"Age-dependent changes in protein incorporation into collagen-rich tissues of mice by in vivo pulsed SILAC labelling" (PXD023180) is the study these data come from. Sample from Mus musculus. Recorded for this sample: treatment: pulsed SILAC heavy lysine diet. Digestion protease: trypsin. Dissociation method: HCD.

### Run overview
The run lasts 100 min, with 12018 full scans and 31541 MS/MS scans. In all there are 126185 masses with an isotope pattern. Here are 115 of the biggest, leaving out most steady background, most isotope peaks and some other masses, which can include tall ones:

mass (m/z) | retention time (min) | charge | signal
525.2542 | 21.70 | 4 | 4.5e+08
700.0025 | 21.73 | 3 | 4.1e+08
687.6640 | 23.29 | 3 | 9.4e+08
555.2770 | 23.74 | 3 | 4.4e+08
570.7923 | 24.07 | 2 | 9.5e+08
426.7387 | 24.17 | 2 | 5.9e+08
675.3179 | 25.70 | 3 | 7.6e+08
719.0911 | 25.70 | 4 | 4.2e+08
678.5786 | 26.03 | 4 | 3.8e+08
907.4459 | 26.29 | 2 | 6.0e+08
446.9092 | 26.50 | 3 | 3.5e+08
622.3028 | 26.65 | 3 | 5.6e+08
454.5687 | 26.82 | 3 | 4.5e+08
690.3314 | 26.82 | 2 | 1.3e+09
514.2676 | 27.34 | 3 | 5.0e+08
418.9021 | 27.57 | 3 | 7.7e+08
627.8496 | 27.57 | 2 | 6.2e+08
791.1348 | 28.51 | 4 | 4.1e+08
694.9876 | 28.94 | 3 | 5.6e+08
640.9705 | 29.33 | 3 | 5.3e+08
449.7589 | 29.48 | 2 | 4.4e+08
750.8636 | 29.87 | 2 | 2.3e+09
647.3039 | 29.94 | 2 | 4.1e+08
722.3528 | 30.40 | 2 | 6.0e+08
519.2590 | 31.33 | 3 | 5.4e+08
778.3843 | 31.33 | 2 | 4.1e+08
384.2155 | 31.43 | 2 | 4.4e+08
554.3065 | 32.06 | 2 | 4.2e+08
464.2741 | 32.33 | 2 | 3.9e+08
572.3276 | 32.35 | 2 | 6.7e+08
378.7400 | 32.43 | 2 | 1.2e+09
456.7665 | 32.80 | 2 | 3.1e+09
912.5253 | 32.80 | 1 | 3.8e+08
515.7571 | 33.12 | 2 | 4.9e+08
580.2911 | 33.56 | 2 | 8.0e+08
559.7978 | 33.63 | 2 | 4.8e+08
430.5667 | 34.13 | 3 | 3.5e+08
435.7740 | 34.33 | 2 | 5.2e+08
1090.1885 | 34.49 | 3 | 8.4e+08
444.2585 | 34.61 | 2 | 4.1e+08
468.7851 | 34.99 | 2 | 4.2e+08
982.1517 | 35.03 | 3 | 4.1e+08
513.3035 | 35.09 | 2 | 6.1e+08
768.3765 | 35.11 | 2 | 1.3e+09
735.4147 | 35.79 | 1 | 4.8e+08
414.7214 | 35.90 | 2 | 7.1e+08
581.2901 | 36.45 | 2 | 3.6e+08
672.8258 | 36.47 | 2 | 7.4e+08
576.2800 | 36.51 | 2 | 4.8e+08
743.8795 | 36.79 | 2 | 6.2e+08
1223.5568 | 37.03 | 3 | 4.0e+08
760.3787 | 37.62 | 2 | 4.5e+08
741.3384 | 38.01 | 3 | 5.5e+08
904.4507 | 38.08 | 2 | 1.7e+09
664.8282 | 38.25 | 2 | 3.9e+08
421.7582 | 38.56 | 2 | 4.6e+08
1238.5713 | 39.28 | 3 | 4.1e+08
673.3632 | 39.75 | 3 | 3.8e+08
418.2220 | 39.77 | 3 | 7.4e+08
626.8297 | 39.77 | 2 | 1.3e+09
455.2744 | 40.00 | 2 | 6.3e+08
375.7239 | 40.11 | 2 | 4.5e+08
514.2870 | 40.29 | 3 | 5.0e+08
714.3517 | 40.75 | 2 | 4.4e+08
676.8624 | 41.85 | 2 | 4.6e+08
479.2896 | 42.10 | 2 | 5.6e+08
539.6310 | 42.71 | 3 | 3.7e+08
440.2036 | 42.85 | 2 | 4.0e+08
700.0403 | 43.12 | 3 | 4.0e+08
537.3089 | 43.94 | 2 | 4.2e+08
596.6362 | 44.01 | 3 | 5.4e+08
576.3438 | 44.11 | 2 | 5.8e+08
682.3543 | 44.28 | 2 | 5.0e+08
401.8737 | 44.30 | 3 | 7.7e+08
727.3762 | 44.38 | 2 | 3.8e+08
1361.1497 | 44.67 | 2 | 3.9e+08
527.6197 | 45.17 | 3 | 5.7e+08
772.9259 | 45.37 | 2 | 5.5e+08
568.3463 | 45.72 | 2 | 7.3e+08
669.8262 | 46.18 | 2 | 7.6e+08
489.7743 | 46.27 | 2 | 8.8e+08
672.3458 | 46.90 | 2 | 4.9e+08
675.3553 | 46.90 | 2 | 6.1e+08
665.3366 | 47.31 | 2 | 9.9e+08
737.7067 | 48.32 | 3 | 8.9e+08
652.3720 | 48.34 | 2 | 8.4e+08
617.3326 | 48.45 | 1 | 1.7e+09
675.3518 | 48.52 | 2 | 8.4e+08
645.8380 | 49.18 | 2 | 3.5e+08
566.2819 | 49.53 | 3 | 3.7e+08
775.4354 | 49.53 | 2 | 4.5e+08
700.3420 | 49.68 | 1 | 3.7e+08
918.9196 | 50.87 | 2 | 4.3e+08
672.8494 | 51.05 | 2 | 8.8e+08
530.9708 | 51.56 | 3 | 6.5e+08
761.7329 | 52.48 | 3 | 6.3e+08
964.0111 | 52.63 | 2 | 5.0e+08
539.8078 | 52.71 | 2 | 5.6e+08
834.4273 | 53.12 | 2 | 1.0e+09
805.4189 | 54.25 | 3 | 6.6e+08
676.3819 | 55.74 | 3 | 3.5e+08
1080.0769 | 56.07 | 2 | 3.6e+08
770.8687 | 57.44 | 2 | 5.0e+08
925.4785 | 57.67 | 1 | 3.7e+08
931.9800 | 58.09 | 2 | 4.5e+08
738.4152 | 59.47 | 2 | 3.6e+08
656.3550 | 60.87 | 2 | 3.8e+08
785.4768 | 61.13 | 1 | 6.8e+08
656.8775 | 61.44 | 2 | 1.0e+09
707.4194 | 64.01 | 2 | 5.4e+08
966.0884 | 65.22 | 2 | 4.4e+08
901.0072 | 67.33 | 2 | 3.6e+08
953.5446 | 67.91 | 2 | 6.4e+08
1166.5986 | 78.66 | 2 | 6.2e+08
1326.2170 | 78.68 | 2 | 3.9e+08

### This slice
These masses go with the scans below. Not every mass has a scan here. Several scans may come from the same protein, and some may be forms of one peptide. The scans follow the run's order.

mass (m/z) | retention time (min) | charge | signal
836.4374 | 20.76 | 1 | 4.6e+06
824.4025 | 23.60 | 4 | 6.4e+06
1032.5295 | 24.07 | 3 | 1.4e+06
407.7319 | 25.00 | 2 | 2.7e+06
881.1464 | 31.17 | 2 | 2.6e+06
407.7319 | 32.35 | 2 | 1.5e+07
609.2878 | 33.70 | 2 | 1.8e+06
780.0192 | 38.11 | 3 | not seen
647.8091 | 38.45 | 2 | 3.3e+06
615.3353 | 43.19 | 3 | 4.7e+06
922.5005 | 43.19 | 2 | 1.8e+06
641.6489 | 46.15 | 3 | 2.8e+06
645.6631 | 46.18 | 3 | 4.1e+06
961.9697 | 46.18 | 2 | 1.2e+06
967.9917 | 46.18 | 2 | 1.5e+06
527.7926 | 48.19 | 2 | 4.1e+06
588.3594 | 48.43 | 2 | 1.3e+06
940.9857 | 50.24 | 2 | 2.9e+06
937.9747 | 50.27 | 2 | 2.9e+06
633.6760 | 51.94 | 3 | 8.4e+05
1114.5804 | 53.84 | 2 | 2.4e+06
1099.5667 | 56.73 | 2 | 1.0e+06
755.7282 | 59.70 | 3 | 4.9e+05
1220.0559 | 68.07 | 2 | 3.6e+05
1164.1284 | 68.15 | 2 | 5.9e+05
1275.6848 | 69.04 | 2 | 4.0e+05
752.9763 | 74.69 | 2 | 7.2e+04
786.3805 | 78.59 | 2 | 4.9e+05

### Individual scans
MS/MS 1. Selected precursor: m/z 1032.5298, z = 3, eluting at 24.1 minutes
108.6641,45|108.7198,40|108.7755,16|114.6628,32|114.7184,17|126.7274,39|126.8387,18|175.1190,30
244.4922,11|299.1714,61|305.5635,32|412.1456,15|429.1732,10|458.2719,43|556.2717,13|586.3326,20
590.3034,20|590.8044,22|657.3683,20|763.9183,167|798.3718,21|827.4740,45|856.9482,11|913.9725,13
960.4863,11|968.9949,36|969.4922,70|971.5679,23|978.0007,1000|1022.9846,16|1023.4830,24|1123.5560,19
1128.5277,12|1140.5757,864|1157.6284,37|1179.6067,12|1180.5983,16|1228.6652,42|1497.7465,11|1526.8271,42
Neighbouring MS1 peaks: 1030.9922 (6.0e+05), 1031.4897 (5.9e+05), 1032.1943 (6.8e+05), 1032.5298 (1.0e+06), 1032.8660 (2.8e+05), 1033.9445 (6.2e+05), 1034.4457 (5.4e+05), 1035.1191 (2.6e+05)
Proposed sequence: NLEQEIADLTEQIAENGKSIHELEKSR picked at isotope +1
Estimated confidence: 0.20
Not ruled out: GSP(ox)GNIGHP(ox)GSP(ox)GLPGEKGDKGLPGLDGVPGVK, 0.05; GSP(ox)GNIGHP(ox)GSPGLP(ox)GEKGDKGLPGLDGVPGVK, 0.05; GSP(ox)GNIGHPGSP(ox)GLP(ox)GEKGDKGLPGLDGVPGVK, 0.05
Peaks accounted for, assuming the first:
1140.5757 → y20-NH3++
763.9183 → y13++
1526.8271 → y13+
175.1190 → y1+
798.3718 → b7+
1497.7465 → b13+

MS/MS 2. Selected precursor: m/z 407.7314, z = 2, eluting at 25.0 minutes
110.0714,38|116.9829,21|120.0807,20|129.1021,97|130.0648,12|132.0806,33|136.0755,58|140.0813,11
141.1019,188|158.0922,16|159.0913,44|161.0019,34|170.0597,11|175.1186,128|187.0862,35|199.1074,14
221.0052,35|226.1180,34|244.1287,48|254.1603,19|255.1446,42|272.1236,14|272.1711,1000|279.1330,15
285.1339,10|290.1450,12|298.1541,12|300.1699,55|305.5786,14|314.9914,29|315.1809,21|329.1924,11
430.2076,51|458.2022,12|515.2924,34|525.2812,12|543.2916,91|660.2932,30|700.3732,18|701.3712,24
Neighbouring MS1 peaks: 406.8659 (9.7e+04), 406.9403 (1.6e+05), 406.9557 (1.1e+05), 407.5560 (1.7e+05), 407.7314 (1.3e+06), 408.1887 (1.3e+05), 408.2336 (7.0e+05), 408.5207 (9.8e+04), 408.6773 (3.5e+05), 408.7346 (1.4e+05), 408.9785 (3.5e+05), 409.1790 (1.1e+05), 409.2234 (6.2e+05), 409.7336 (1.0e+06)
Proposed sequence: DRASLPR
Estimated confidence: 0.85
Not ruled out: LRASDPR, 0.05
Different peptides fit this precursor.
Peaks accounted for, assuming the first:
272.1711 → y2+
175.1186 → y1+
543.2916 → b5+
430.2076 → b4+
255.1446 → y2-NH3+
515.2924 → a5+
315.1809 → a3+
254.1603 → y2-H2O+
158.0922 → y1-NH3+
525.2812 → b5-H2O+

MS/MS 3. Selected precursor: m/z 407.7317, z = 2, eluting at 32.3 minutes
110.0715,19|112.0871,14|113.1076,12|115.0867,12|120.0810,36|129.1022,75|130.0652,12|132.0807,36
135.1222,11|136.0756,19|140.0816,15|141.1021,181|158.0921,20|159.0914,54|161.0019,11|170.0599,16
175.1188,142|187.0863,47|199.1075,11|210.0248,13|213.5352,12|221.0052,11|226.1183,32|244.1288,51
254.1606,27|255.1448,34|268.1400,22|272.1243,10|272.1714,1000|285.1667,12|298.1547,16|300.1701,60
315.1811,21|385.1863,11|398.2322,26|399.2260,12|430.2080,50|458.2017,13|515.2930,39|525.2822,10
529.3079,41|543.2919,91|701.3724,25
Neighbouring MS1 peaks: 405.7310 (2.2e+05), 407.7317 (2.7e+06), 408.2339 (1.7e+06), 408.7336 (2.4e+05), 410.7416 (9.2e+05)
The same precursor as scan 2, but 7 min later. Recurring here: that scan's b4+, b5+, y1+ and y2+.
Proposed sequence: DRASLPR
Estimated confidence: 0.80
Not ruled out: LRASDPR, 0.05
Different peptides fit this precursor.
Peaks accounted for, assuming the first:
272.1714 → y2+
175.1188 → y1+
543.2919 → b5+
430.2080 → b4+
515.2930 → a5+
255.1448 → y2-NH3+
254.1606 → y2-H2O+
315.1811 → a3+
158.0921 → y1-NH3+
112.0871 → immonium R-NH3
399.2260 → p-NH3++
525.2822 → b5-H2O+

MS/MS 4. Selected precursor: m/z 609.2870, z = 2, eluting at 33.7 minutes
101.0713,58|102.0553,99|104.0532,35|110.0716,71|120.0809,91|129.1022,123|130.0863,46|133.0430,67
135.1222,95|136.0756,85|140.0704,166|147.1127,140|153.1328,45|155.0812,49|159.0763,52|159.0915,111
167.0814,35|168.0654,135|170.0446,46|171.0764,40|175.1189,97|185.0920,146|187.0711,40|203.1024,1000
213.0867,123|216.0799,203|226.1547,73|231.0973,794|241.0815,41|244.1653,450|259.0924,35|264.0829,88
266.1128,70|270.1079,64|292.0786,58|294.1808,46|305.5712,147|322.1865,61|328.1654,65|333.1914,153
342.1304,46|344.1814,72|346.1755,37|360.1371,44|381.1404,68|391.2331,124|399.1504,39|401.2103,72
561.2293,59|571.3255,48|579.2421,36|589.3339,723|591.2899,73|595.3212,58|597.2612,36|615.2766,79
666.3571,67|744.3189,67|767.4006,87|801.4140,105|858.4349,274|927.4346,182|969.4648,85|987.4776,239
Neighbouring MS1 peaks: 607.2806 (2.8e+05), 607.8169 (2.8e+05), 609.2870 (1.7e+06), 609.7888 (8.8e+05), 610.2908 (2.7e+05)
Proposed sequence: TEEGPDPTFPK
Estimated confidence: 0.99
Peaks accounted for:
203.1024 → a2+
231.0973 → b2+
589.3339 → y5+
244.1653 → y2+
858.4349 → y8+
987.4776 → y9+
147.1127 → y1+
391.2331 → y3+
129.1022 → y1-H2O+
213.0867 → b2-H2O+
801.4140 → y7+
102.0553 → immonium E
120.0809 → immonium F
969.4648 → y9-H2O+
226.1547 → y2-H2O+
401.2103 → y7++
328.1654 → internal-PTF-H2O
270.1079 → internal-GPD
159.0763 → internal-EG-CO
155.0812 → internal-GP
571.3255 → y5-H2O+
342.1304 → b3-H2O+
130.0863 → y1-NH3+
360.1371 → b3+
241.0815 → internal-EE-H2O
187.0711 → internal-EG
399.1504 → b4-H2O+
346.1755 → internal-PTF
259.0924 → internal-EE

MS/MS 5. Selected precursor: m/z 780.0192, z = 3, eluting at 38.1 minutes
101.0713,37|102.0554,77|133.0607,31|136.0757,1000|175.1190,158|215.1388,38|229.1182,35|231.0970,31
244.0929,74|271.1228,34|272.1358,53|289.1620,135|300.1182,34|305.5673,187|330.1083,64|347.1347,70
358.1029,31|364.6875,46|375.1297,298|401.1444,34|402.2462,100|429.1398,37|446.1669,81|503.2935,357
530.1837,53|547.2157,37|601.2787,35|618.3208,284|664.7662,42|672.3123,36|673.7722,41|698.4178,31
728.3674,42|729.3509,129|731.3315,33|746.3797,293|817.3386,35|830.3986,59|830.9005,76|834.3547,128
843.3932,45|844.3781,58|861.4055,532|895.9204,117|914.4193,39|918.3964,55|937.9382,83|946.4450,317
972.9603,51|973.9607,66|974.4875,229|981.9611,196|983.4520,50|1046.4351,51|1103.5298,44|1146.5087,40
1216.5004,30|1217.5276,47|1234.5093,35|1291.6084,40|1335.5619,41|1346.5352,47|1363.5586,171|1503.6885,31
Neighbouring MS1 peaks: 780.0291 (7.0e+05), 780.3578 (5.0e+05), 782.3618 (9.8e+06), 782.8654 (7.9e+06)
Proposed sequence: not identified

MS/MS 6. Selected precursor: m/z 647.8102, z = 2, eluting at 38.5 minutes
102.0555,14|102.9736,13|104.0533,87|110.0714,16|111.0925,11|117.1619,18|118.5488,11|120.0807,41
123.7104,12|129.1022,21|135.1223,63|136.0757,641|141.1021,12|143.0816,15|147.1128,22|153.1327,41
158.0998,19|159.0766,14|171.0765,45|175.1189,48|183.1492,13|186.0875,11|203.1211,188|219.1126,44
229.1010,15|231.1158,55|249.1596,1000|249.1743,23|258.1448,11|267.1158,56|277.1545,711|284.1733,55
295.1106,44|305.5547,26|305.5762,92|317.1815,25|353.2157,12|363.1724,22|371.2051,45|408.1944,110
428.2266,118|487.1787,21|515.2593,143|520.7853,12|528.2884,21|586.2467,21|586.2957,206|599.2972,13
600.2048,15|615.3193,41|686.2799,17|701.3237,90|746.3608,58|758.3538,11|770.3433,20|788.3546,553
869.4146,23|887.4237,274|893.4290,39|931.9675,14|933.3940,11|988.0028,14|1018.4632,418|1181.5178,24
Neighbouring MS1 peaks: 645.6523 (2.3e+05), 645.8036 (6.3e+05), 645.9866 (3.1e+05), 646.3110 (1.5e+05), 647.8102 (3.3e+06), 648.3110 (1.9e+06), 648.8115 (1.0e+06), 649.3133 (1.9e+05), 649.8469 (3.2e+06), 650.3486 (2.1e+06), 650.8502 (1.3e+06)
Proposed sequence: LYMVSDASGSMK(+6)
Estimated confidence: 0.99
Peaks accounted for:
249.1596 → a2+
277.1545 → b2+
136.0757 → immonium Y
788.3546 → y8+
1018.4632 → y10+
887.4237 → y9+
586.2957 → y6+
203.1211 → internal-MV-CO
515.2593 → y5+
428.2266 → y4+
408.1944 → b3+
701.3237 → y7+
104.0533 → immonium M
135.1223 → y1-H2O+
267.1158 → internal-YM-CO
231.1158 → internal-MV
284.1733 → y2+
371.2051 → y3+
295.1106 → internal-YM
153.1327 → y1+
1181.5178 → y11+
869.4146 → y9-H2O+
770.3433 → y8-H2O+
159.0766 → internal-AS

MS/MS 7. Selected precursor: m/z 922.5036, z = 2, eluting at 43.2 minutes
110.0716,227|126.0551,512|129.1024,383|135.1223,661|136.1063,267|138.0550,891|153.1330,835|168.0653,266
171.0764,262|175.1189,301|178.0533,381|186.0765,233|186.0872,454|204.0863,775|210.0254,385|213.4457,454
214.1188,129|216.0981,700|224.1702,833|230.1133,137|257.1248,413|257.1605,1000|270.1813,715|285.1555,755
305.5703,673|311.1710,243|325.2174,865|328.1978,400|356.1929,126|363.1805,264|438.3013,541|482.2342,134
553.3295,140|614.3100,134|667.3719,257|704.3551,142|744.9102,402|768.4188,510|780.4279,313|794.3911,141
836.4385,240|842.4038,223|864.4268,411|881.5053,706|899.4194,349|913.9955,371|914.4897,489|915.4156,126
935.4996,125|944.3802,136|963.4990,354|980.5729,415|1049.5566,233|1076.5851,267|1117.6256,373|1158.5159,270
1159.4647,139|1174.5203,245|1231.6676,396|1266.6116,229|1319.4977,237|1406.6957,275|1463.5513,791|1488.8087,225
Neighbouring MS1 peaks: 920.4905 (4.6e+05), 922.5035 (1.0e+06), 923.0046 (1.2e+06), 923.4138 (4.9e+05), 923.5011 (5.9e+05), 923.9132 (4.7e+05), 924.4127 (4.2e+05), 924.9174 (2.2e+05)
Proposed sequence: AGGVASGLNHVLTNDLTAK(+6)
Estimated confidence: 0.99
Peaks accounted for:
257.1605 → a4+
325.2174 → y3+
153.1330 → y1+
224.1702 → y2+
285.1555 → b4+
881.5053 → y8+
216.0981 → internal-TN
135.1223 → y1-H2O+
438.3013 → y4+
768.4188 → y7+
914.4897 → p-NH3++ 13C
186.0872 → b3+
980.5729 → y9+
864.4268 → b10+
744.9102 → y14++
328.1978 → a5+
1231.6676 → y11+
1117.6256 → y10+
913.9955 → p-NH3++
963.4990 → b11+
780.4279 → y15++
1406.6957 → b15+
136.1063 → y1-NH3+
1076.5851 → b12+
667.3719 → y6+
836.4385 → a10+
110.0716 → immonium H
1488.8087 → y14+
553.3295 → y5+
482.2342 → b7-H2O+
214.1188 → internal-GGV
356.1929 → b5+
935.4996 → a11+

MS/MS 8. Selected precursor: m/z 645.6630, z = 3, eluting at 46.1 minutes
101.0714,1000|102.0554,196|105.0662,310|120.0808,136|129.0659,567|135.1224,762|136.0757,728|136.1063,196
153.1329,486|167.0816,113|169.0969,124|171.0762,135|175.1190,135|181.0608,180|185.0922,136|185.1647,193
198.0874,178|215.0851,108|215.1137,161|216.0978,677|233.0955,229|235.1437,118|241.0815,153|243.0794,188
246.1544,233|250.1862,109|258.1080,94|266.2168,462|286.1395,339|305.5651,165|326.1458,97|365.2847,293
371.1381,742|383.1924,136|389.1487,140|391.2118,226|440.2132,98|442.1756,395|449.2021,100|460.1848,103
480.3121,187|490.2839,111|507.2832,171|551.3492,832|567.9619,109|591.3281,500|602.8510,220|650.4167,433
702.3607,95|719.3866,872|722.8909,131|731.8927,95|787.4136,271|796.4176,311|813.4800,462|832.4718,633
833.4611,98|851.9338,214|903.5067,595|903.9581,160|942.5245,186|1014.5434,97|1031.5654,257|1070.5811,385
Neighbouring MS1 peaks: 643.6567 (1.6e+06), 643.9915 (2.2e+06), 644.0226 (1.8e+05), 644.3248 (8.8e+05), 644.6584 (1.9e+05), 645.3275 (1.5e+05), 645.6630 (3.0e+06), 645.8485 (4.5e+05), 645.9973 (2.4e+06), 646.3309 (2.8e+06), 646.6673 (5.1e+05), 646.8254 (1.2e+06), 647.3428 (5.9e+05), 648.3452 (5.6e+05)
Proposed sequence: GASQEEEK(+6)GAEYVADVLK(+6)
Estimated confidence: 0.99
Peaks accounted for:
101.0714 → a2+
551.3492 → y5+
135.1224 → y1-H2O+
136.0757 → immonium Y
216.0978 → b3+
129.0659 → b2+
153.1329 → y1+
813.4800 → y7+
266.2168 → y2+
650.4167 → y6+
1070.5811 → y10+
286.1395 → internal-VAD
796.4176 → y14++
365.2847 → y3+
787.4136 → y14-H2O++
602.8510 → y11++
851.9338 → y15-NH3++
102.0554 → immonium E
136.1063 → y1-NH3+
480.3121 → y4+
942.5245 → y8+
198.0874 → b3-H2O+
507.2832 → y9++
903.9581 → y16++
722.8909 → y13-H2O++
449.2021 → internal-YVAD
326.1458 → b4-H2O+
731.8927 → y13++
258.1080 → internal-QE

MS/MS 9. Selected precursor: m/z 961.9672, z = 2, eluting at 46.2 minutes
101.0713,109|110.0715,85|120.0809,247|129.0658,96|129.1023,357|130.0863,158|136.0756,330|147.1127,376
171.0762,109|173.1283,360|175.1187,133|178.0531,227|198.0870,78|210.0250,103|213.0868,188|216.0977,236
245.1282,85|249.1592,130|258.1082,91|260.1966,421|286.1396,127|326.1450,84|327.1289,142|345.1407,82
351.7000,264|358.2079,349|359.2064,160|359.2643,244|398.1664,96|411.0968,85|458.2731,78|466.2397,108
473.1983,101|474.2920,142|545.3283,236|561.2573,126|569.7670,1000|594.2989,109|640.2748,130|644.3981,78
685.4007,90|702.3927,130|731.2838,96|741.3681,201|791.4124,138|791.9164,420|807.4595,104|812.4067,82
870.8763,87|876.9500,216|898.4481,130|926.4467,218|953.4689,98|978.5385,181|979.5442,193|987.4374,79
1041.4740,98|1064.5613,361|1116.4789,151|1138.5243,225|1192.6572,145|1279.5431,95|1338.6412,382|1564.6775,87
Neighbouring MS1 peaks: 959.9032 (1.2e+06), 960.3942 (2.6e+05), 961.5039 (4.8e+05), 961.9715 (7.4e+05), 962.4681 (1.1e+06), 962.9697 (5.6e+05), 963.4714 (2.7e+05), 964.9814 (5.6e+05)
Proposed sequence: GASQEEEKGAEYVADVLK
Estimated confidence: 0.99
Peaks accounted for:
260.1966 → y2+
147.1127 → y1+
1064.5613 → y10+
129.1023 → y1-H2O+
136.0756 → immonium Y
359.2643 → y3+
216.0977 → b3+
545.3283 → y5+
130.0863 → y1-NH3+
1116.4789 → b11+
1192.6572 → y11+
327.1289 → b4-NH3+
474.2920 → y4+
640.2748 → b12++
286.1396 → internal-VAD
101.0713 → a2+
807.4595 → y7+
473.1983 → b5+
731.2838 → b7+
129.0658 → b2+
1279.5431 → b12+
258.1082 → internal-GAE
1564.6775 → b15+
326.1450 → b4-H2O+
345.1407 → internal-SQE
987.4374 → b10+
644.3981 → y6+
198.0870 → b3-H2O+

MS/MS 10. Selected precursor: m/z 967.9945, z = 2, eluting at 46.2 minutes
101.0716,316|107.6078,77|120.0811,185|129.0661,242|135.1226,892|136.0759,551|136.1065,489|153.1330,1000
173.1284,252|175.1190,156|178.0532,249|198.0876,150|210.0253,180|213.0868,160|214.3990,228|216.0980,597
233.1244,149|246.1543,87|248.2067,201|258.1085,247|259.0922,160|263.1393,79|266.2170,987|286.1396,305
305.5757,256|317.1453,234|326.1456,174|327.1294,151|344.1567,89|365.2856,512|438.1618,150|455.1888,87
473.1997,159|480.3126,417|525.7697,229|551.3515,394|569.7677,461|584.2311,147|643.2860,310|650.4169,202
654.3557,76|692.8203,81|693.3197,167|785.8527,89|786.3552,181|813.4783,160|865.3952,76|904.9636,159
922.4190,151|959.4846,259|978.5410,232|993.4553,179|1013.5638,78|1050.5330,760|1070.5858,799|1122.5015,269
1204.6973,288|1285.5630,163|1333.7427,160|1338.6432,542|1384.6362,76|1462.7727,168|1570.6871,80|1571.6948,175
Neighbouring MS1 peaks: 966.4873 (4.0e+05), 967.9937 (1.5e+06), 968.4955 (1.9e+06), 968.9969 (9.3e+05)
The same neutral mass as scan 8, in a different charge state and at about the same time. Recurring here: scan 8's y1+, y2+, y3+, y4+, y5+, y6+, y7+ and y10+.
Proposed sequence: GASQEEEK(+6)GAEYVADVLK(+6)
Estimated confidence: 0.99
Peaks accounted for:
153.1330 → y1+
266.2170 → y2+
135.1226 → y1-H2O+
1070.5858 → y10+
216.0980 → b3+
136.0759 → immonium Y
365.2856 → y3+
136.1065 → y1-NH3+
480.3126 → y4+
551.3515 → y5+
101.0716 → a2+
643.2860 → b12++
286.1396 → internal-VAD
1204.6973 → y11+
1122.5015 → b11+
959.4846 → p-NH3++
258.1085 → internal-QE
129.0661 → b2+
650.4169 → y6+
248.2067 → y2-H2O+
993.4553 → b10+
326.1456 → b4-H2O+
1462.7727 → y13+
1285.5630 → b12+
1333.7427 → y12+
259.0922 → internal-EE
813.4783 → y7+
473.1997 → b5+
327.1294 → b4-NH3+
922.4190 → b9+
198.0876 → b3-H2O+
584.2311 → b6-H2O+
344.1567 → b4+
785.8527 → b15++
455.1888 → b5-H2O+
692.8203 → b13++
1570.6871 → b15+
263.1393 → internal-YV
1013.5638 → y9+
865.3952 → b8+
1384.6362 → b13+

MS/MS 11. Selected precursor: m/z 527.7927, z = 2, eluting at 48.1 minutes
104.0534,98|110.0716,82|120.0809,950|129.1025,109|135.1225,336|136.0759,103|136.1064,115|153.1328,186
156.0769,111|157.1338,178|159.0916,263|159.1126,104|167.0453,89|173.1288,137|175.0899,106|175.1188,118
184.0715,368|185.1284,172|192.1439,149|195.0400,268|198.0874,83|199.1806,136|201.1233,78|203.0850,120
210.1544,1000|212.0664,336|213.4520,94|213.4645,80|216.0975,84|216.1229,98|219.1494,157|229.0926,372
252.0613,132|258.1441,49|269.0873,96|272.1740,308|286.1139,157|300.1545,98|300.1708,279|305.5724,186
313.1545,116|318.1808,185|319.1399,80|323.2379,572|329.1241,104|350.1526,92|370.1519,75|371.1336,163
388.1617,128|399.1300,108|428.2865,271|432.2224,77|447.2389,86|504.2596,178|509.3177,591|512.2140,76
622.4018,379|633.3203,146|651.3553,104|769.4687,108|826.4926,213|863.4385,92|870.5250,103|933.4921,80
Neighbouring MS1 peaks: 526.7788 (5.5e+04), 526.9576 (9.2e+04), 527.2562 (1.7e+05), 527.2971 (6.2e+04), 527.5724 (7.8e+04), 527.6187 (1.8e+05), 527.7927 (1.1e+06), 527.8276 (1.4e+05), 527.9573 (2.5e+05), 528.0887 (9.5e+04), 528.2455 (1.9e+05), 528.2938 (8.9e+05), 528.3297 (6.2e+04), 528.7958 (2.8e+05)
Proposed sequence: NNGFIWIGK(+6)
Estimated confidence: 0.99
Peaks accounted for:
210.1544 → y2+
120.0809 → immonium F
509.3177 → y4+
323.2379 → y3+
622.4018 → y5+
229.0926 → b2+
212.0664 → b2-NH3+
135.1225 → y1-H2O+
272.1740 → internal-IW-CO
300.1708 → internal-IW
159.0916 → immonium W
826.4926 → y7+
153.1328 → y1+
318.1808 → internal-GFI
504.2596 → internal-GFIW
286.1139 → b3+
192.1439 → y2-H2O+
136.1064 → y1-NH3+
769.4687 → y6+
269.0873 → b3-NH3+
447.2389 → internal-FIW
319.1399 → internal-NGF
432.2224 → internal-NGFI

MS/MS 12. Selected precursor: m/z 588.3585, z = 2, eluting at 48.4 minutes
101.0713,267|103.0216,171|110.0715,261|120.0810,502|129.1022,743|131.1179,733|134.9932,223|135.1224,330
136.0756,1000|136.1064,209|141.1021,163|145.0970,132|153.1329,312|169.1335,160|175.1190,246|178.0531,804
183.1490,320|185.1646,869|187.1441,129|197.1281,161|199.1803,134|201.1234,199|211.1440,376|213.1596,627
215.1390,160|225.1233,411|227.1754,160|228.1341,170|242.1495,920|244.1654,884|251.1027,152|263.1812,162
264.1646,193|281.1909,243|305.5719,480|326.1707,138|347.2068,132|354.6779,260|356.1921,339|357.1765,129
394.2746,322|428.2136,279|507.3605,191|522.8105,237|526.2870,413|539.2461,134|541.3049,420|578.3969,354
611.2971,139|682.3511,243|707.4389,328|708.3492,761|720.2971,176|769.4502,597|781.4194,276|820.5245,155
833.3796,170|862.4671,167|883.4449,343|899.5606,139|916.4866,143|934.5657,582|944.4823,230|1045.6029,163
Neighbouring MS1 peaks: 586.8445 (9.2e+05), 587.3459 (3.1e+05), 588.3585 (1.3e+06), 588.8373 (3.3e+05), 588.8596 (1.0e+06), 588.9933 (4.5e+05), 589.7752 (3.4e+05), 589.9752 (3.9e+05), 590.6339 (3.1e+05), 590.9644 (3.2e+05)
Proposed sequence: IQNLEALLQK(+6)
Estimated confidence: 0.99
Peaks accounted for:
242.1495 → b2+
934.5657 → y8+
225.1233 → b2-NH3+
578.3969 → y5+
356.1921 → b3+
135.1224 → y1-H2O+
707.4389 → y6+
394.2746 → y3+
153.1329 → y1+
428.2136 → internal-NLEA
101.0713 → immonium Q
281.1909 → y2+
522.8105 → y9-H2O++
136.1064 → y1-NH3+
264.1646 → y2-NH3+
507.3605 → y4+
1045.6029 → y9-NH3+
263.1812 → y2-H2O+
820.5245 → y7+
357.1765 → internal-NLE

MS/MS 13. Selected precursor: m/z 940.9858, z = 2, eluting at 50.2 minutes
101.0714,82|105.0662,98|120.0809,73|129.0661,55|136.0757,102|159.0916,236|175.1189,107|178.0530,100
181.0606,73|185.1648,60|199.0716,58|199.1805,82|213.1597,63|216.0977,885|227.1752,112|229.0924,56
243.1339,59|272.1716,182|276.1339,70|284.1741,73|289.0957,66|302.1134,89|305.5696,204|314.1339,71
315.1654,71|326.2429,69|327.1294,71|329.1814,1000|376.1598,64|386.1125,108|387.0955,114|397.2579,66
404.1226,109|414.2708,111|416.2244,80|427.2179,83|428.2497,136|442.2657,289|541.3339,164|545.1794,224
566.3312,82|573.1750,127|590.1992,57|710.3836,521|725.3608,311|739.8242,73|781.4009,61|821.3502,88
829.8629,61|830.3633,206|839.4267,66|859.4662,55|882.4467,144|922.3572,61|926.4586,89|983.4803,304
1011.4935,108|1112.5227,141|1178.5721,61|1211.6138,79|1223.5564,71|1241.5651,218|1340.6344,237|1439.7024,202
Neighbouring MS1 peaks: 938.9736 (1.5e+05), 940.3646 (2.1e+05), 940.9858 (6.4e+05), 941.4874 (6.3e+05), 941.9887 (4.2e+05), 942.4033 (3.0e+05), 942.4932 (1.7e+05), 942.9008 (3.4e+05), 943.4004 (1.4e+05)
Proposed sequence: SQLIVVEEGSEPSELMK(+6)
Estimated confidence: 0.99
Peaks accounted for:
329.1814 → b3+
216.0977 → b2+
710.3836 → y6+
983.4803 → y9+
442.2657 → b4+
1340.6344 → y12+
1241.5651 → y11+
1439.7024 → y13+
541.3339 → b5+
1112.5227 → y10+
227.1752 → internal-LI
414.2708 → a4+
926.4586 → y8+
427.2179 → internal-PSEL
101.0714 → immonium Q
199.1805 → internal-LI-CO
284.1741 → y2+
1223.5564 → y11-H2O+
314.1339 → internal-SEP
326.2429 → internal-LIV
839.4267 → y7+
397.2579 → y3+
213.1597 → internal-IV
185.1648 → internal-IV-CO
243.1339 → internal-EL
199.0716 → b2-NH3+

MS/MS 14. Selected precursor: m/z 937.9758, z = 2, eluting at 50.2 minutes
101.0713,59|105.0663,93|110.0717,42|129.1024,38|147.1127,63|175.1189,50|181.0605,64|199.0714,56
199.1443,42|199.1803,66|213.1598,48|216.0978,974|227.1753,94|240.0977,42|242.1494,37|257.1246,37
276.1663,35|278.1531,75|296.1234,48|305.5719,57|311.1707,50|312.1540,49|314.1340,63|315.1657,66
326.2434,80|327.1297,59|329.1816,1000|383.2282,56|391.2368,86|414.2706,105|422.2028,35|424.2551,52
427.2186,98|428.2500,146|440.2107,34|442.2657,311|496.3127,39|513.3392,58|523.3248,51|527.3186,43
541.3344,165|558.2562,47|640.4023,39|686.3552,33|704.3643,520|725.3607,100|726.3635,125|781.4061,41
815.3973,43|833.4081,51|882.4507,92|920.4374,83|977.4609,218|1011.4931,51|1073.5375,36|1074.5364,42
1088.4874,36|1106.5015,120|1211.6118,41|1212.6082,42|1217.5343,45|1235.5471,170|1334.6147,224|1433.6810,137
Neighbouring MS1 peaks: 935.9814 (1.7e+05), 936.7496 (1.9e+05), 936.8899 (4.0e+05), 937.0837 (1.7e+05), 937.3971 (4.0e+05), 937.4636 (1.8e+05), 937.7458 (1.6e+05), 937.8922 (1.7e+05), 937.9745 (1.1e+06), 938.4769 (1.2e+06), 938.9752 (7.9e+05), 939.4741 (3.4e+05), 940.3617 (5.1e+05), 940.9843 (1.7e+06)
Compared with scan 13, this peptide measures about 6.02 Da lighter. Recurring here: scan 13's b2+, b3+, b4+ and b5+. Moved by the same mass: that scan's y2+ to 278.1531, y3+ to 391.2368, y6+ to 704.3643, y7+ to 833.4081, y8+ to 920.4374.
Proposed sequence: SQLIVVEEGSEPSELMK
Estimated confidence: 0.99
Peaks accounted for:
329.1816 → b3+
216.0978 → b2+
704.3643 → y6+
442.2657 → b4+
1334.6147 → y12+
977.4609 → y9+
1235.5471 → y11+
541.3344 → b5+
1433.6810 → y13+
1106.5015 → y10+
414.2706 → a4+
427.2186 → internal-PSEL
227.1753 → internal-LI
391.2368 → y3+
920.4374 → y8+
326.2434 → internal-LIV
278.1531 → y2+
199.1803 → internal-LI-CO
314.1340 → internal-SEP
147.1127 → y1+
101.0713 → immonium Q
513.3392 → a5+
199.0714 → b2-NH3+
424.2551 → b4-H2O+
523.3248 → b5-H2O+
833.4081 → y7+
311.1707 → b3-H2O+
312.1540 → b3-NH3+
213.1598 → internal-IV
296.1234 → internal-SEP-H2O
558.2562 → internal-PSELM
1217.5343 → y11-H2O+
815.3973 → y7-H2O+
199.1443 → internal-VV
640.4023 → b6+
129.1024 → y1-H2O+
242.1494 → internal-QL
1088.4874 → y10-H2O+
686.3552 → y6-H2O+

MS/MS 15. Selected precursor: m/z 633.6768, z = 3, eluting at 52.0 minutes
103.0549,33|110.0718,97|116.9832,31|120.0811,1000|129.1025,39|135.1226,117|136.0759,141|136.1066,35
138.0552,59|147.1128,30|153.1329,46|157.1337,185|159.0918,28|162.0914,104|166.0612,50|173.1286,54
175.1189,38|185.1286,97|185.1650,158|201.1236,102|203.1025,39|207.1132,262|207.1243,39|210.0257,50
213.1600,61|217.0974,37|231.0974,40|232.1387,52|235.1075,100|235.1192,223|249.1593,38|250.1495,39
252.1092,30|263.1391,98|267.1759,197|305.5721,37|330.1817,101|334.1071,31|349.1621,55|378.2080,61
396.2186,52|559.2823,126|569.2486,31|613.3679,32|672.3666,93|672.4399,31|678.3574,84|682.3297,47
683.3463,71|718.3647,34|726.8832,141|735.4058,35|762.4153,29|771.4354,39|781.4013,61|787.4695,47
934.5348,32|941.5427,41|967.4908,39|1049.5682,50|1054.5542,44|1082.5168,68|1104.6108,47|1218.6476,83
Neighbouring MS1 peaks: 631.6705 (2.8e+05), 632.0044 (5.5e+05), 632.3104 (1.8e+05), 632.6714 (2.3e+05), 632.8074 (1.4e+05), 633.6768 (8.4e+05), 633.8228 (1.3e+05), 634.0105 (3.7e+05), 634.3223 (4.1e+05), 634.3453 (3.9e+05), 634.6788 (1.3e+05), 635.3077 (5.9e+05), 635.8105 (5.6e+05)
Proposed sequence: FSLVPHNYGLVLYENK(+6)
Estimated confidence: 0.99
Peaks accounted for:
120.0811 → immonium F
207.1132 → a2+
235.1192 → internal-PH
267.1759 → y2+
185.1650 → internal-LV-CO
136.0759 → immonium Y
726.8832 → y12++
559.2823 → y4+
135.1226 → y1-H2O+
201.1236 → internal-SL
330.1817 → b3-H2O+
235.1075 → b2+
110.0718 → immonium H
672.3666 → y5+
678.3574 → y11++
1218.6476 → y10+
378.2080 → y3-H2O+
213.1600 → internal-LV
349.1621 → internal-PHN
173.1286 → internal-SL-CO
396.2186 → y3+
1104.6108 → y9+
682.3297 → internal-PHNYGL
153.1329 → y1+
941.5427 → y8+
250.1495 → y2-NH3+
207.1243 → internal-PH-CO
771.4354 → y6+
217.0974 → b2-H2O+
136.1066 → y1-NH3+
718.3647 → y12-NH3++
569.2486 → internal-PHNYG
252.1092 → internal-HN

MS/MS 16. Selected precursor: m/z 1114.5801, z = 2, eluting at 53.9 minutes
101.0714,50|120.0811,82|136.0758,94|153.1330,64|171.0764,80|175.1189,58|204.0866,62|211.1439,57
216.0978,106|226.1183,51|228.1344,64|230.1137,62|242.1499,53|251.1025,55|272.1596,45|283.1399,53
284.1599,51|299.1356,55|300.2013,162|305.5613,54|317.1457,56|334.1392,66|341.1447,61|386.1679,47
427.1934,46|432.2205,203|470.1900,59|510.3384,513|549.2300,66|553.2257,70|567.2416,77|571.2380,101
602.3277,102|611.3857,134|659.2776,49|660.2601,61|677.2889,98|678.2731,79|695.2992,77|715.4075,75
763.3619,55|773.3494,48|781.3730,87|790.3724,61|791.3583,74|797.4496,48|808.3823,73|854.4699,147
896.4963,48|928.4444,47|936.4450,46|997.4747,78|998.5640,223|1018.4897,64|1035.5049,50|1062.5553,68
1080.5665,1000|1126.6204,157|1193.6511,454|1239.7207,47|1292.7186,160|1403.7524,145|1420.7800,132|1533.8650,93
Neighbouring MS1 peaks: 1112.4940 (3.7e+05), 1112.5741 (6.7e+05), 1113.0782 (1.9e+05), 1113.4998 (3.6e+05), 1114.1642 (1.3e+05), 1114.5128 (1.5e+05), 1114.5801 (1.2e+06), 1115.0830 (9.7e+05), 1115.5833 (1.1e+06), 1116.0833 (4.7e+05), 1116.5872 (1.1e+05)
Proposed sequence: YSTNTQIQVLPEGGETPIFK(+6)
Estimated confidence: 0.99
Peaks accounted for:
1080.5665 → y10+
510.3384 → y4+
1193.6511 → y11+
300.2013 → y2+
1292.7186 → y12+
854.4699 → y8+
1403.7524 → y13-NH3+
611.3857 → y5+
1420.7800 → y13+
216.0978 → internal-TN
571.2380 → internal-PEGGET
677.2889 → b6-H2O+
136.0758 → immonium Y
1533.8650 → y14+
120.0811 → immonium F
678.2731 → b6-NH3+
695.2992 → b6+
567.2416 → b5+
791.3583 → b7-NH3+
808.3823 → b7+
1062.5553 → y10-H2O+
549.2300 → b5-H2O+
334.1392 → b3-H2O+
228.1344 → internal-QV
1018.4897 → b9-NH3+
153.1330 → y1+
230.1137 → internal-TQ
790.3724 → b7-H2O+
341.1447 → internal-PEGG
470.1900 → internal-PEGGE
211.1439 → internal-LP
317.1457 → internal-TNT
299.1356 → internal-TNT-H2O
251.1025 → b2+
242.1499 → internal-QI
1035.5049 → b9+
101.0714 → immonium Q
797.4496 → y7+
936.4450 → b8+

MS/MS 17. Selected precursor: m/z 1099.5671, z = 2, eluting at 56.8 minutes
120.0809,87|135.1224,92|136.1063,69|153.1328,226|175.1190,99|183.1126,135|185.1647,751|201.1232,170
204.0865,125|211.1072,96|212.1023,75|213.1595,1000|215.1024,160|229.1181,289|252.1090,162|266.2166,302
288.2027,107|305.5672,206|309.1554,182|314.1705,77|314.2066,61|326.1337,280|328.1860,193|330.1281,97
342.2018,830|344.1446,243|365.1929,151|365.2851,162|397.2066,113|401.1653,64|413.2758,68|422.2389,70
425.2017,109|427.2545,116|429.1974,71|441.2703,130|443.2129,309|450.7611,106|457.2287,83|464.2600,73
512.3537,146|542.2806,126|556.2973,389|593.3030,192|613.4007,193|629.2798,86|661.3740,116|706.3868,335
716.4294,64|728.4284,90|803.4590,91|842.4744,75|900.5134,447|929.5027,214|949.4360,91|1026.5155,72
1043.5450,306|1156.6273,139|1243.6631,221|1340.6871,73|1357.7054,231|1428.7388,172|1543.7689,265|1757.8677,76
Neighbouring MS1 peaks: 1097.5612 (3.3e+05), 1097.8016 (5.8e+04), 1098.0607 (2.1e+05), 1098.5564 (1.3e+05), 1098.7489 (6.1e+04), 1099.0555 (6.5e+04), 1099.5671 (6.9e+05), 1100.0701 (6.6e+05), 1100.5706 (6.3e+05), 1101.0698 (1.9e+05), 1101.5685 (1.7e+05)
Proposed sequence: IVEVDVDANSLNSNDTFVLK(+6)
Estimated confidence: 0.99
Peaks accounted for:
213.1595 → b2+
342.2018 → b3+
185.1647 → a2+
556.2973 → b5+
443.2129 → internal-VEVD
1043.5450 → y9+
266.2166 → y2+
229.1181 → internal-VE
326.1337 → internal-EVD-H2O
1543.7689 → y14+
344.1446 → internal-EVD
1357.7054 → y12+
153.1328 → y1+
1243.6631 → y11+
929.5027 → y8+
613.4007 → y5+
328.1860 → internal-VEV
1428.7388 → y13+
201.1232 → internal-SL
365.2851 → y3+
215.1024 → internal-VD
512.3537 → y4+
1156.6273 → y10+
183.1126 → internal-SL-H2O
441.2703 → b4+
330.1281 → internal-DVD
211.1072 → internal-VE-H2O
135.1224 → y1-H2O+
728.4284 → y6+
120.0809 → immonium F
314.1705 → internal-VDV
1757.8677 → y16+
842.4744 → y7+
1340.6871 → y12-NH3+
1026.5155 → y9-NH3+
429.1974 → internal-VDVD
136.1063 → y1-NH3+
413.2758 → a4+
401.1653 → internal-DVDA
314.2066 → a3+

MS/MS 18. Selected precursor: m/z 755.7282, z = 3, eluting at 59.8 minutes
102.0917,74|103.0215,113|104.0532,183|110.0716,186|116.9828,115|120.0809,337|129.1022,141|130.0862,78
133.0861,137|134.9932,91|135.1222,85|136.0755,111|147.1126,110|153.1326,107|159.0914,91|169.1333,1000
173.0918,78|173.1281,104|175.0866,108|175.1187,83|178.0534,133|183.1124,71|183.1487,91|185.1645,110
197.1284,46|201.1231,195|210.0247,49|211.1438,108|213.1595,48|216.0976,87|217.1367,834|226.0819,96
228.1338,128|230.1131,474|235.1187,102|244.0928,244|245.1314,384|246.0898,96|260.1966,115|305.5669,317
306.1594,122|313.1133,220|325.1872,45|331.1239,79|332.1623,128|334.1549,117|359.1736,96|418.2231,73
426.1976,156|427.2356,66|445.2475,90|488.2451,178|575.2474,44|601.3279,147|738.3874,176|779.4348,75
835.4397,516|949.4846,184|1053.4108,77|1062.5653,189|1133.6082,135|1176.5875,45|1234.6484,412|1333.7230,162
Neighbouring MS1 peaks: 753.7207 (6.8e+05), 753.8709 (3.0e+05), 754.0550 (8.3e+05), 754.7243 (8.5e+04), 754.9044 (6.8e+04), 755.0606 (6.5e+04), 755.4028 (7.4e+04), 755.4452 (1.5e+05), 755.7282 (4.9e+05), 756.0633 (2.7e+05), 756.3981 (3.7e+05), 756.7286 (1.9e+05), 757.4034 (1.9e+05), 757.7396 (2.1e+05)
Proposed sequence: LMNESLMLVTALNPHIGYDK(+6)
Estimated confidence: 0.99
Peaks accounted for:
217.1367 → a2+
835.4397 → y7+
1234.6484 → y11+
245.1314 → b2+
313.1133 → internal-NES-H2O
1062.5653 → y9+
110.0716 → immonium H
949.4846 → y8+
104.0532 → immonium M
488.2451 → y4+
738.3874 → y6+
1333.7230 → y12+
601.3279 → y5+
1133.6082 → y10+
332.1623 → internal-SLM
136.0755 → immonium Y
153.1326 → y1+
359.1736 → b3+
445.2475 → internal-SLML
135.1222 → y1-H2O+
331.1239 → internal-NES
418.2231 → y7++
325.1872 → internal-LNP
575.2474 → b5+

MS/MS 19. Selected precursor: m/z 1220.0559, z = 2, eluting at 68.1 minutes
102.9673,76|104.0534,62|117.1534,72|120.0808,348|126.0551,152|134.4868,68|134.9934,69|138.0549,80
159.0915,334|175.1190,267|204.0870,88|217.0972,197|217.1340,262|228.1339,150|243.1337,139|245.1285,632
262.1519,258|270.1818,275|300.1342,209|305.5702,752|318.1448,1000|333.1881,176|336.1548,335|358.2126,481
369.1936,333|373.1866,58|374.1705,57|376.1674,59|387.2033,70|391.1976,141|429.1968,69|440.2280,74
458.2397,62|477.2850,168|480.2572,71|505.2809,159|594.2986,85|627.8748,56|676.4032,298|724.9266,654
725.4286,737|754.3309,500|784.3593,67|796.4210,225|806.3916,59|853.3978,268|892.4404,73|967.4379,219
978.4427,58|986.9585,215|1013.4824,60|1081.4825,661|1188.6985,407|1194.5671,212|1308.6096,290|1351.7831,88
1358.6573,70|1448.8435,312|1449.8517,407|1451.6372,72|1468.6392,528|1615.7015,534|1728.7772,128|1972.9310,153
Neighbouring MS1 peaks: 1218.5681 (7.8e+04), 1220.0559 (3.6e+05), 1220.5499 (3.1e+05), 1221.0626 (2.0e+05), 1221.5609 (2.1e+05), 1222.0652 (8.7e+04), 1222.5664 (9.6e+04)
Proposed sequence: FSTMPFLFC(cam)NINNVC(cam)NFASR
Estimated confidence: 0.99
Peaks accounted for:
318.1448 → b3-H2O+
1081.4825 → y9+
245.1285 → internal-PF
1615.7015 → y13+
1468.6392 → y12+
754.3309 → y6+
358.2126 → internal-PFL
120.0808 → immonium F
336.1548 → b3+
1308.6096 → y11+
853.3978 → y7+
175.1190 → y1+
217.1340 → internal-PF-CO
262.1519 → y2+
967.4379 → y8+
986.9585 → y16++
1194.5671 → y10+
217.0972 → b2-H2O+
333.1881 → y3+
505.2809 → internal-PFLF
1972.9310 → y16+
228.1339 → internal-NI
1728.7772 → y14+
594.2986 → y5+
480.2572 → y4+
104.0534 → immonium M
806.3916 → b7-H2O+
376.1674 → internal-MPF
978.4427 → y16-NH3++

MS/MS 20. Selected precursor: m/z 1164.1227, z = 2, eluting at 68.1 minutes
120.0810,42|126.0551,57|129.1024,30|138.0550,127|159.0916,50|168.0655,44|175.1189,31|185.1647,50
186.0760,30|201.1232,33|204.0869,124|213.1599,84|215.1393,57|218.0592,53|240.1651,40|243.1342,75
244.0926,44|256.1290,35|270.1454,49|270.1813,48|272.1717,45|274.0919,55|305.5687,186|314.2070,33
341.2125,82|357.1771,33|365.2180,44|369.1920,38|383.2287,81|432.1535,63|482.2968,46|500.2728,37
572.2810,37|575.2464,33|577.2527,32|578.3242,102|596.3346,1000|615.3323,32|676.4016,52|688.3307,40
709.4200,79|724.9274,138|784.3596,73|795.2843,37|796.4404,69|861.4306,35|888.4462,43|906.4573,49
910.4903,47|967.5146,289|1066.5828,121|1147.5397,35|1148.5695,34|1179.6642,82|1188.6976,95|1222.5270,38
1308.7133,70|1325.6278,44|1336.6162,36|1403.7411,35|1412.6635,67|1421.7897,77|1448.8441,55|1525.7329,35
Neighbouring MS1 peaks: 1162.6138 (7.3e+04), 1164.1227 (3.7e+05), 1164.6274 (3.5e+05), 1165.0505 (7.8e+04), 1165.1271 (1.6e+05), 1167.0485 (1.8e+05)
Proposed sequence: VLTSVDQYLELVGNSLPGTTSK(+6)
Estimated confidence: 0.99
Peaks accounted for:
596.3346 → y6+
967.5146 → y10+
1066.5828 → y11+
578.3242 → y6-H2O+
213.1599 → b2+
341.2125 → y3+
1179.6642 → y12+
383.2287 → b4-H2O+
709.4200 → y7+
1421.7897 → y14+
243.1342 → internal-LE
1308.7133 → y13+
215.1393 → internal-LT
185.1647 → a2+
906.4573 → b8+
270.1813 → internal-LVG
910.4903 → y9+
482.2968 → b5-H2O+
244.0926 → internal-DQ
888.4462 → b8-H2O+
240.1651 → y2+
256.1290 → internal-PGT
1148.5695 → b10+
314.2070 → b3+
357.1771 → internal-PGTT
201.1232 → internal-SL
615.3323 → b6+

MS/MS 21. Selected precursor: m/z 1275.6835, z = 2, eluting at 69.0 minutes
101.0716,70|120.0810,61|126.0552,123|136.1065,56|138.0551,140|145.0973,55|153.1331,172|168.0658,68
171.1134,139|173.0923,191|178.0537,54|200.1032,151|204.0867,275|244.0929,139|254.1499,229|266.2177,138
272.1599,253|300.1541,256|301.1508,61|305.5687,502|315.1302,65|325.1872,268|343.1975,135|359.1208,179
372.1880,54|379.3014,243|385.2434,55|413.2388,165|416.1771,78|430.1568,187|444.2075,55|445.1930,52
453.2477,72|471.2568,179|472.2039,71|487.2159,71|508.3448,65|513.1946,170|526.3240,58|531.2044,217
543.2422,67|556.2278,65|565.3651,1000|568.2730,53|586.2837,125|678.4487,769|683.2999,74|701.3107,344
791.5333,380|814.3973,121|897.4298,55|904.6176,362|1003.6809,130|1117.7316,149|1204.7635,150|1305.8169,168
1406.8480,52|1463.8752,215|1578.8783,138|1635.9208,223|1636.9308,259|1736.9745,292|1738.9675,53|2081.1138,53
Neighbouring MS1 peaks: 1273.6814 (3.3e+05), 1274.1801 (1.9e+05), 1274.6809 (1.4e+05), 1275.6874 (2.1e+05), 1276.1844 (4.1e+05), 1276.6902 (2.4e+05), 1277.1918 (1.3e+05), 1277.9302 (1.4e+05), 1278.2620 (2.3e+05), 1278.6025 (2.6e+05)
Proposed sequence: VATAQDDITGDGTTSNVLIIGELLK(+6)
Estimated confidence: 0.99
Peaks accounted for:
565.3651 → y5+
678.4487 → y6+
791.5333 → y7+
904.6176 → y8+
701.3107 → b7+
1736.9745 → y17+
325.1872 → b4-H2O+
1636.9308 → y16+ 13C
300.1541 → internal-IGE
272.1599 → b3+
379.3014 → y3+
254.1499 → b3-H2O+
1635.9208 → y16+
1463.8752 → y14+
173.0923 → internal-AT
430.1568 → internal-AQDD
471.2568 → b5+
359.1208 → internal-QDD
153.1331 → y1+
1305.8169 → y12+
413.2388 → internal-IIGE
200.1032 → internal-AQ
1204.7635 → y11+
1117.7316 → y10+
171.1134 → b2+
244.0929 → internal-QD
266.2177 → y2+
343.1975 → b4+
1003.6809 → y9+
586.2837 → b6+
814.3973 → b8+
416.1771 → internal-TAQD
683.2999 → b7-H2O+
453.2477 → b5-H2O+
472.2039 → internal-QDDI
101.0716 → immonium Q
315.1302 → internal-AQD
508.3448 → y4+
301.1508 → internal-TAQ
136.1065 → y1-NH3+
897.4298 → b9-H2O+
145.0973 → internal-AT-CO
372.1880 → internal-ATAQ
568.2730 → b6-H2O+
1406.8480 → y13+
445.1930 → internal-DDIT

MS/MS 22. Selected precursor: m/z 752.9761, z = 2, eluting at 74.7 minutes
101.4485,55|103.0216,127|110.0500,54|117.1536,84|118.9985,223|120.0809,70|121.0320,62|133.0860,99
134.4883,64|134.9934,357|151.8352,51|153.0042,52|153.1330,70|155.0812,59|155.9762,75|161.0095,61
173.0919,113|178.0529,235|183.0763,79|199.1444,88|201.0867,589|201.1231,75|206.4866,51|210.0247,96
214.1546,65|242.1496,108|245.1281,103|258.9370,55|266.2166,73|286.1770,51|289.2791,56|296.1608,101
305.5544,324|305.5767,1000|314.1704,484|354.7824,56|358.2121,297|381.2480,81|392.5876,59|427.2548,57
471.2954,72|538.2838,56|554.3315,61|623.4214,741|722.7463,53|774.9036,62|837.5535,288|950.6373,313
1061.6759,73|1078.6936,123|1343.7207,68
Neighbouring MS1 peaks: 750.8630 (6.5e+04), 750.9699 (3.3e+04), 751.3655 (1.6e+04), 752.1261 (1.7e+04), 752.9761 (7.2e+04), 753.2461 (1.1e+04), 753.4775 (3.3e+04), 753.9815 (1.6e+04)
Proposed sequence: EALLQITIPFLLK(+6)
Estimated confidence: 0.99
Peaks accounted for:
623.4214 → y5+
201.0867 → b2+
314.1704 → b3+
950.6373 → y8+
358.2121 → internal-IPF
837.5535 → y7+
1078.6936 → y9+
173.0919 → a2+
242.1496 → internal-LQ
245.1281 → internal-PF
296.1608 → b3-H2O+
183.0763 → b2-H2O+
266.2166 → y2+
1061.6759 → y9-NH3+
471.2954 → internal-IPFL
153.1330 → y1+
120.0809 → immonium F
214.1546 → internal-LQ-CO
427.2548 → b4+
538.2838 → b5-NH3+
286.1770 → a3+

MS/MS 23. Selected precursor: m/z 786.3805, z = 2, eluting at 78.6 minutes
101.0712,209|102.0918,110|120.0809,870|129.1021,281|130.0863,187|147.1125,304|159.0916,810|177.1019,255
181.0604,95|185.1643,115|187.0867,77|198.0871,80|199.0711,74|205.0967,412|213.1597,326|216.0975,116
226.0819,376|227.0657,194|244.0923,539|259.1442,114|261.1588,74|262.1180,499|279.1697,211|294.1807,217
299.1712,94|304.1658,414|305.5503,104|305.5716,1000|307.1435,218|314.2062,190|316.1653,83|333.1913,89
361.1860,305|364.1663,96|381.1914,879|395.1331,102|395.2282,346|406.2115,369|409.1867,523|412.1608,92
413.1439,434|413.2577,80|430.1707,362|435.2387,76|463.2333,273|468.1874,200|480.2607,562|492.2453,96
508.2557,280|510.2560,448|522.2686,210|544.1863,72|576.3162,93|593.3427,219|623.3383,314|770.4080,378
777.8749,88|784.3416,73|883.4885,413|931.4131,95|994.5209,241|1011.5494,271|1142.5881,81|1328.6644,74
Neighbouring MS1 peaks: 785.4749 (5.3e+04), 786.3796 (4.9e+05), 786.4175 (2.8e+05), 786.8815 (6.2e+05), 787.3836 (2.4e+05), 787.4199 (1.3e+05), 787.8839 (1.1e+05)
Proposed sequence: QDWMQLFIDTFK
Estimated confidence: 0.99
Peaks accounted for:
120.0809 → immonium F
159.0916 → immonium W
244.0923 → b2+
510.2560 → y4+
413.1439 → b3-NH3+
883.4885 → y7+
770.4080 → y6+
226.0819 → b2-H2O+
430.1707 → b3+
395.2282 → y3+
623.3383 → y5+
147.1125 → y1+
129.1021 → y1-H2O+
1011.5494 → y8+
994.5209 → y8-NH3+
294.1807 → y2+
101.0712 → a1+
227.0657 → b2-NH3+
130.0863 → y1-NH3+
216.0975 → a2+
492.2453 → y4-H2O+
931.4131 → b7-H2O+
412.1608 → b3-H2O+
1142.5881 → y9+
261.1588 → internal-LF
1328.6644 → y10+
784.3416 → b6-H2O+
544.1863 → b4-NH3+

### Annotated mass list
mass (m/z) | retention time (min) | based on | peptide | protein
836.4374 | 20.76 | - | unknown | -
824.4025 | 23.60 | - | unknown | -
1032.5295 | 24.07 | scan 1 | NLEQEIADLTEQIAENGKSIHELEKSR picked at isotope +1 (only a guess) | -
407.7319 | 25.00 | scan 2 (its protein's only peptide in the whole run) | DRASLPR | Lhb (rests on one peptide)
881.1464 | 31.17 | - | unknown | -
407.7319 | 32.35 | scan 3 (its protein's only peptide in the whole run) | DRASLPR (uncertain) | Lhb, if the peptide is right (rests on one peptide)
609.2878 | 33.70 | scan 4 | TEEGPDPTFPK | Col6a2
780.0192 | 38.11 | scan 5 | unknown | -
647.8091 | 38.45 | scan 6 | LYMVSDASGSMK(+6) | Scin
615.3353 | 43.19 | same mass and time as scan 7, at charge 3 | AGGVASGLNHVLTNDLTAK(+6) | Scin
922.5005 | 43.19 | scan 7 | AGGVASGLNHVLTNDLTAK(+6) | Scin
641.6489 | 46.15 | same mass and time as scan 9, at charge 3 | GASQEEEKGAEYVADVLK | Scin
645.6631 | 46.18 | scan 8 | GASQEEEK(+6)GAEYVADVLK(+6) | Scin
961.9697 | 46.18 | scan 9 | GASQEEEKGAEYVADVLK | Scin
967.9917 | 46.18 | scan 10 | GASQEEEK(+6)GAEYVADVLK(+6) | Scin
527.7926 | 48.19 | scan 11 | NNGFIWIGK(+6) | Scin
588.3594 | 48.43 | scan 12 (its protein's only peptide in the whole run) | IQNLEALLQK(+6) | Eea1 (rests on one peptide)
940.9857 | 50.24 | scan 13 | SQLIVVEEGSEPSELMK(+6) | Scin
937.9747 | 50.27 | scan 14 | SQLIVVEEGSEPSELMK | Scin
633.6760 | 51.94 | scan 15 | FSLVPHNYGLVLYENK(+6) | Niban2
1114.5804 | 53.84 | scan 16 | YSTNTQIQVLPEGGETPIFK(+6) | Scin
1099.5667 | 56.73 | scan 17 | IVEVDVDANSLNSNDTFVLK(+6) | Scin
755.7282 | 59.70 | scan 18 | LMNESLMLVTALNPHIGYDK(+6) | Fh
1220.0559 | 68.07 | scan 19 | FSTMPFLFC(cam)NINNVC(cam)NFASR | Col4a1
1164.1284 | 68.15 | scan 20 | VLTSVDQYLELVGNSLPGTTSK(+6) | Niban2
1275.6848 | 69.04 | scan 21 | VATAQDDITGDGTTSNVLIIGELLK(+6) | Cct6a
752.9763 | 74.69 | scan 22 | EALLQITIPFLLK(+6) | Niban2
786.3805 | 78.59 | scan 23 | QDWMQLFIDTFK | Col6a2

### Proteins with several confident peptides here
- Scans 4 and 23: 2 peptides of Collagen, type VI, alpha 2 (Col6a2, D3Z7D5). These scans cover residues 851-861 and 905-916 of its 933 residues.
- Scans 6, 7, 8, 9, 10, 11, 13, 14, 16 and 17: 7 peptides of Scinderin (Scin, Q60604). These scans cover residues 119-137, 206-222, 251-262, 322-341, 525-544 and 548-574 of its 715 residues.
- Scans 15, 20 and 22: 3 peptides of Protein Niban 2 (Niban2, Q8R1F1). These scans cover residues 89-104, 124-145 and 494-506 of its 749 residues.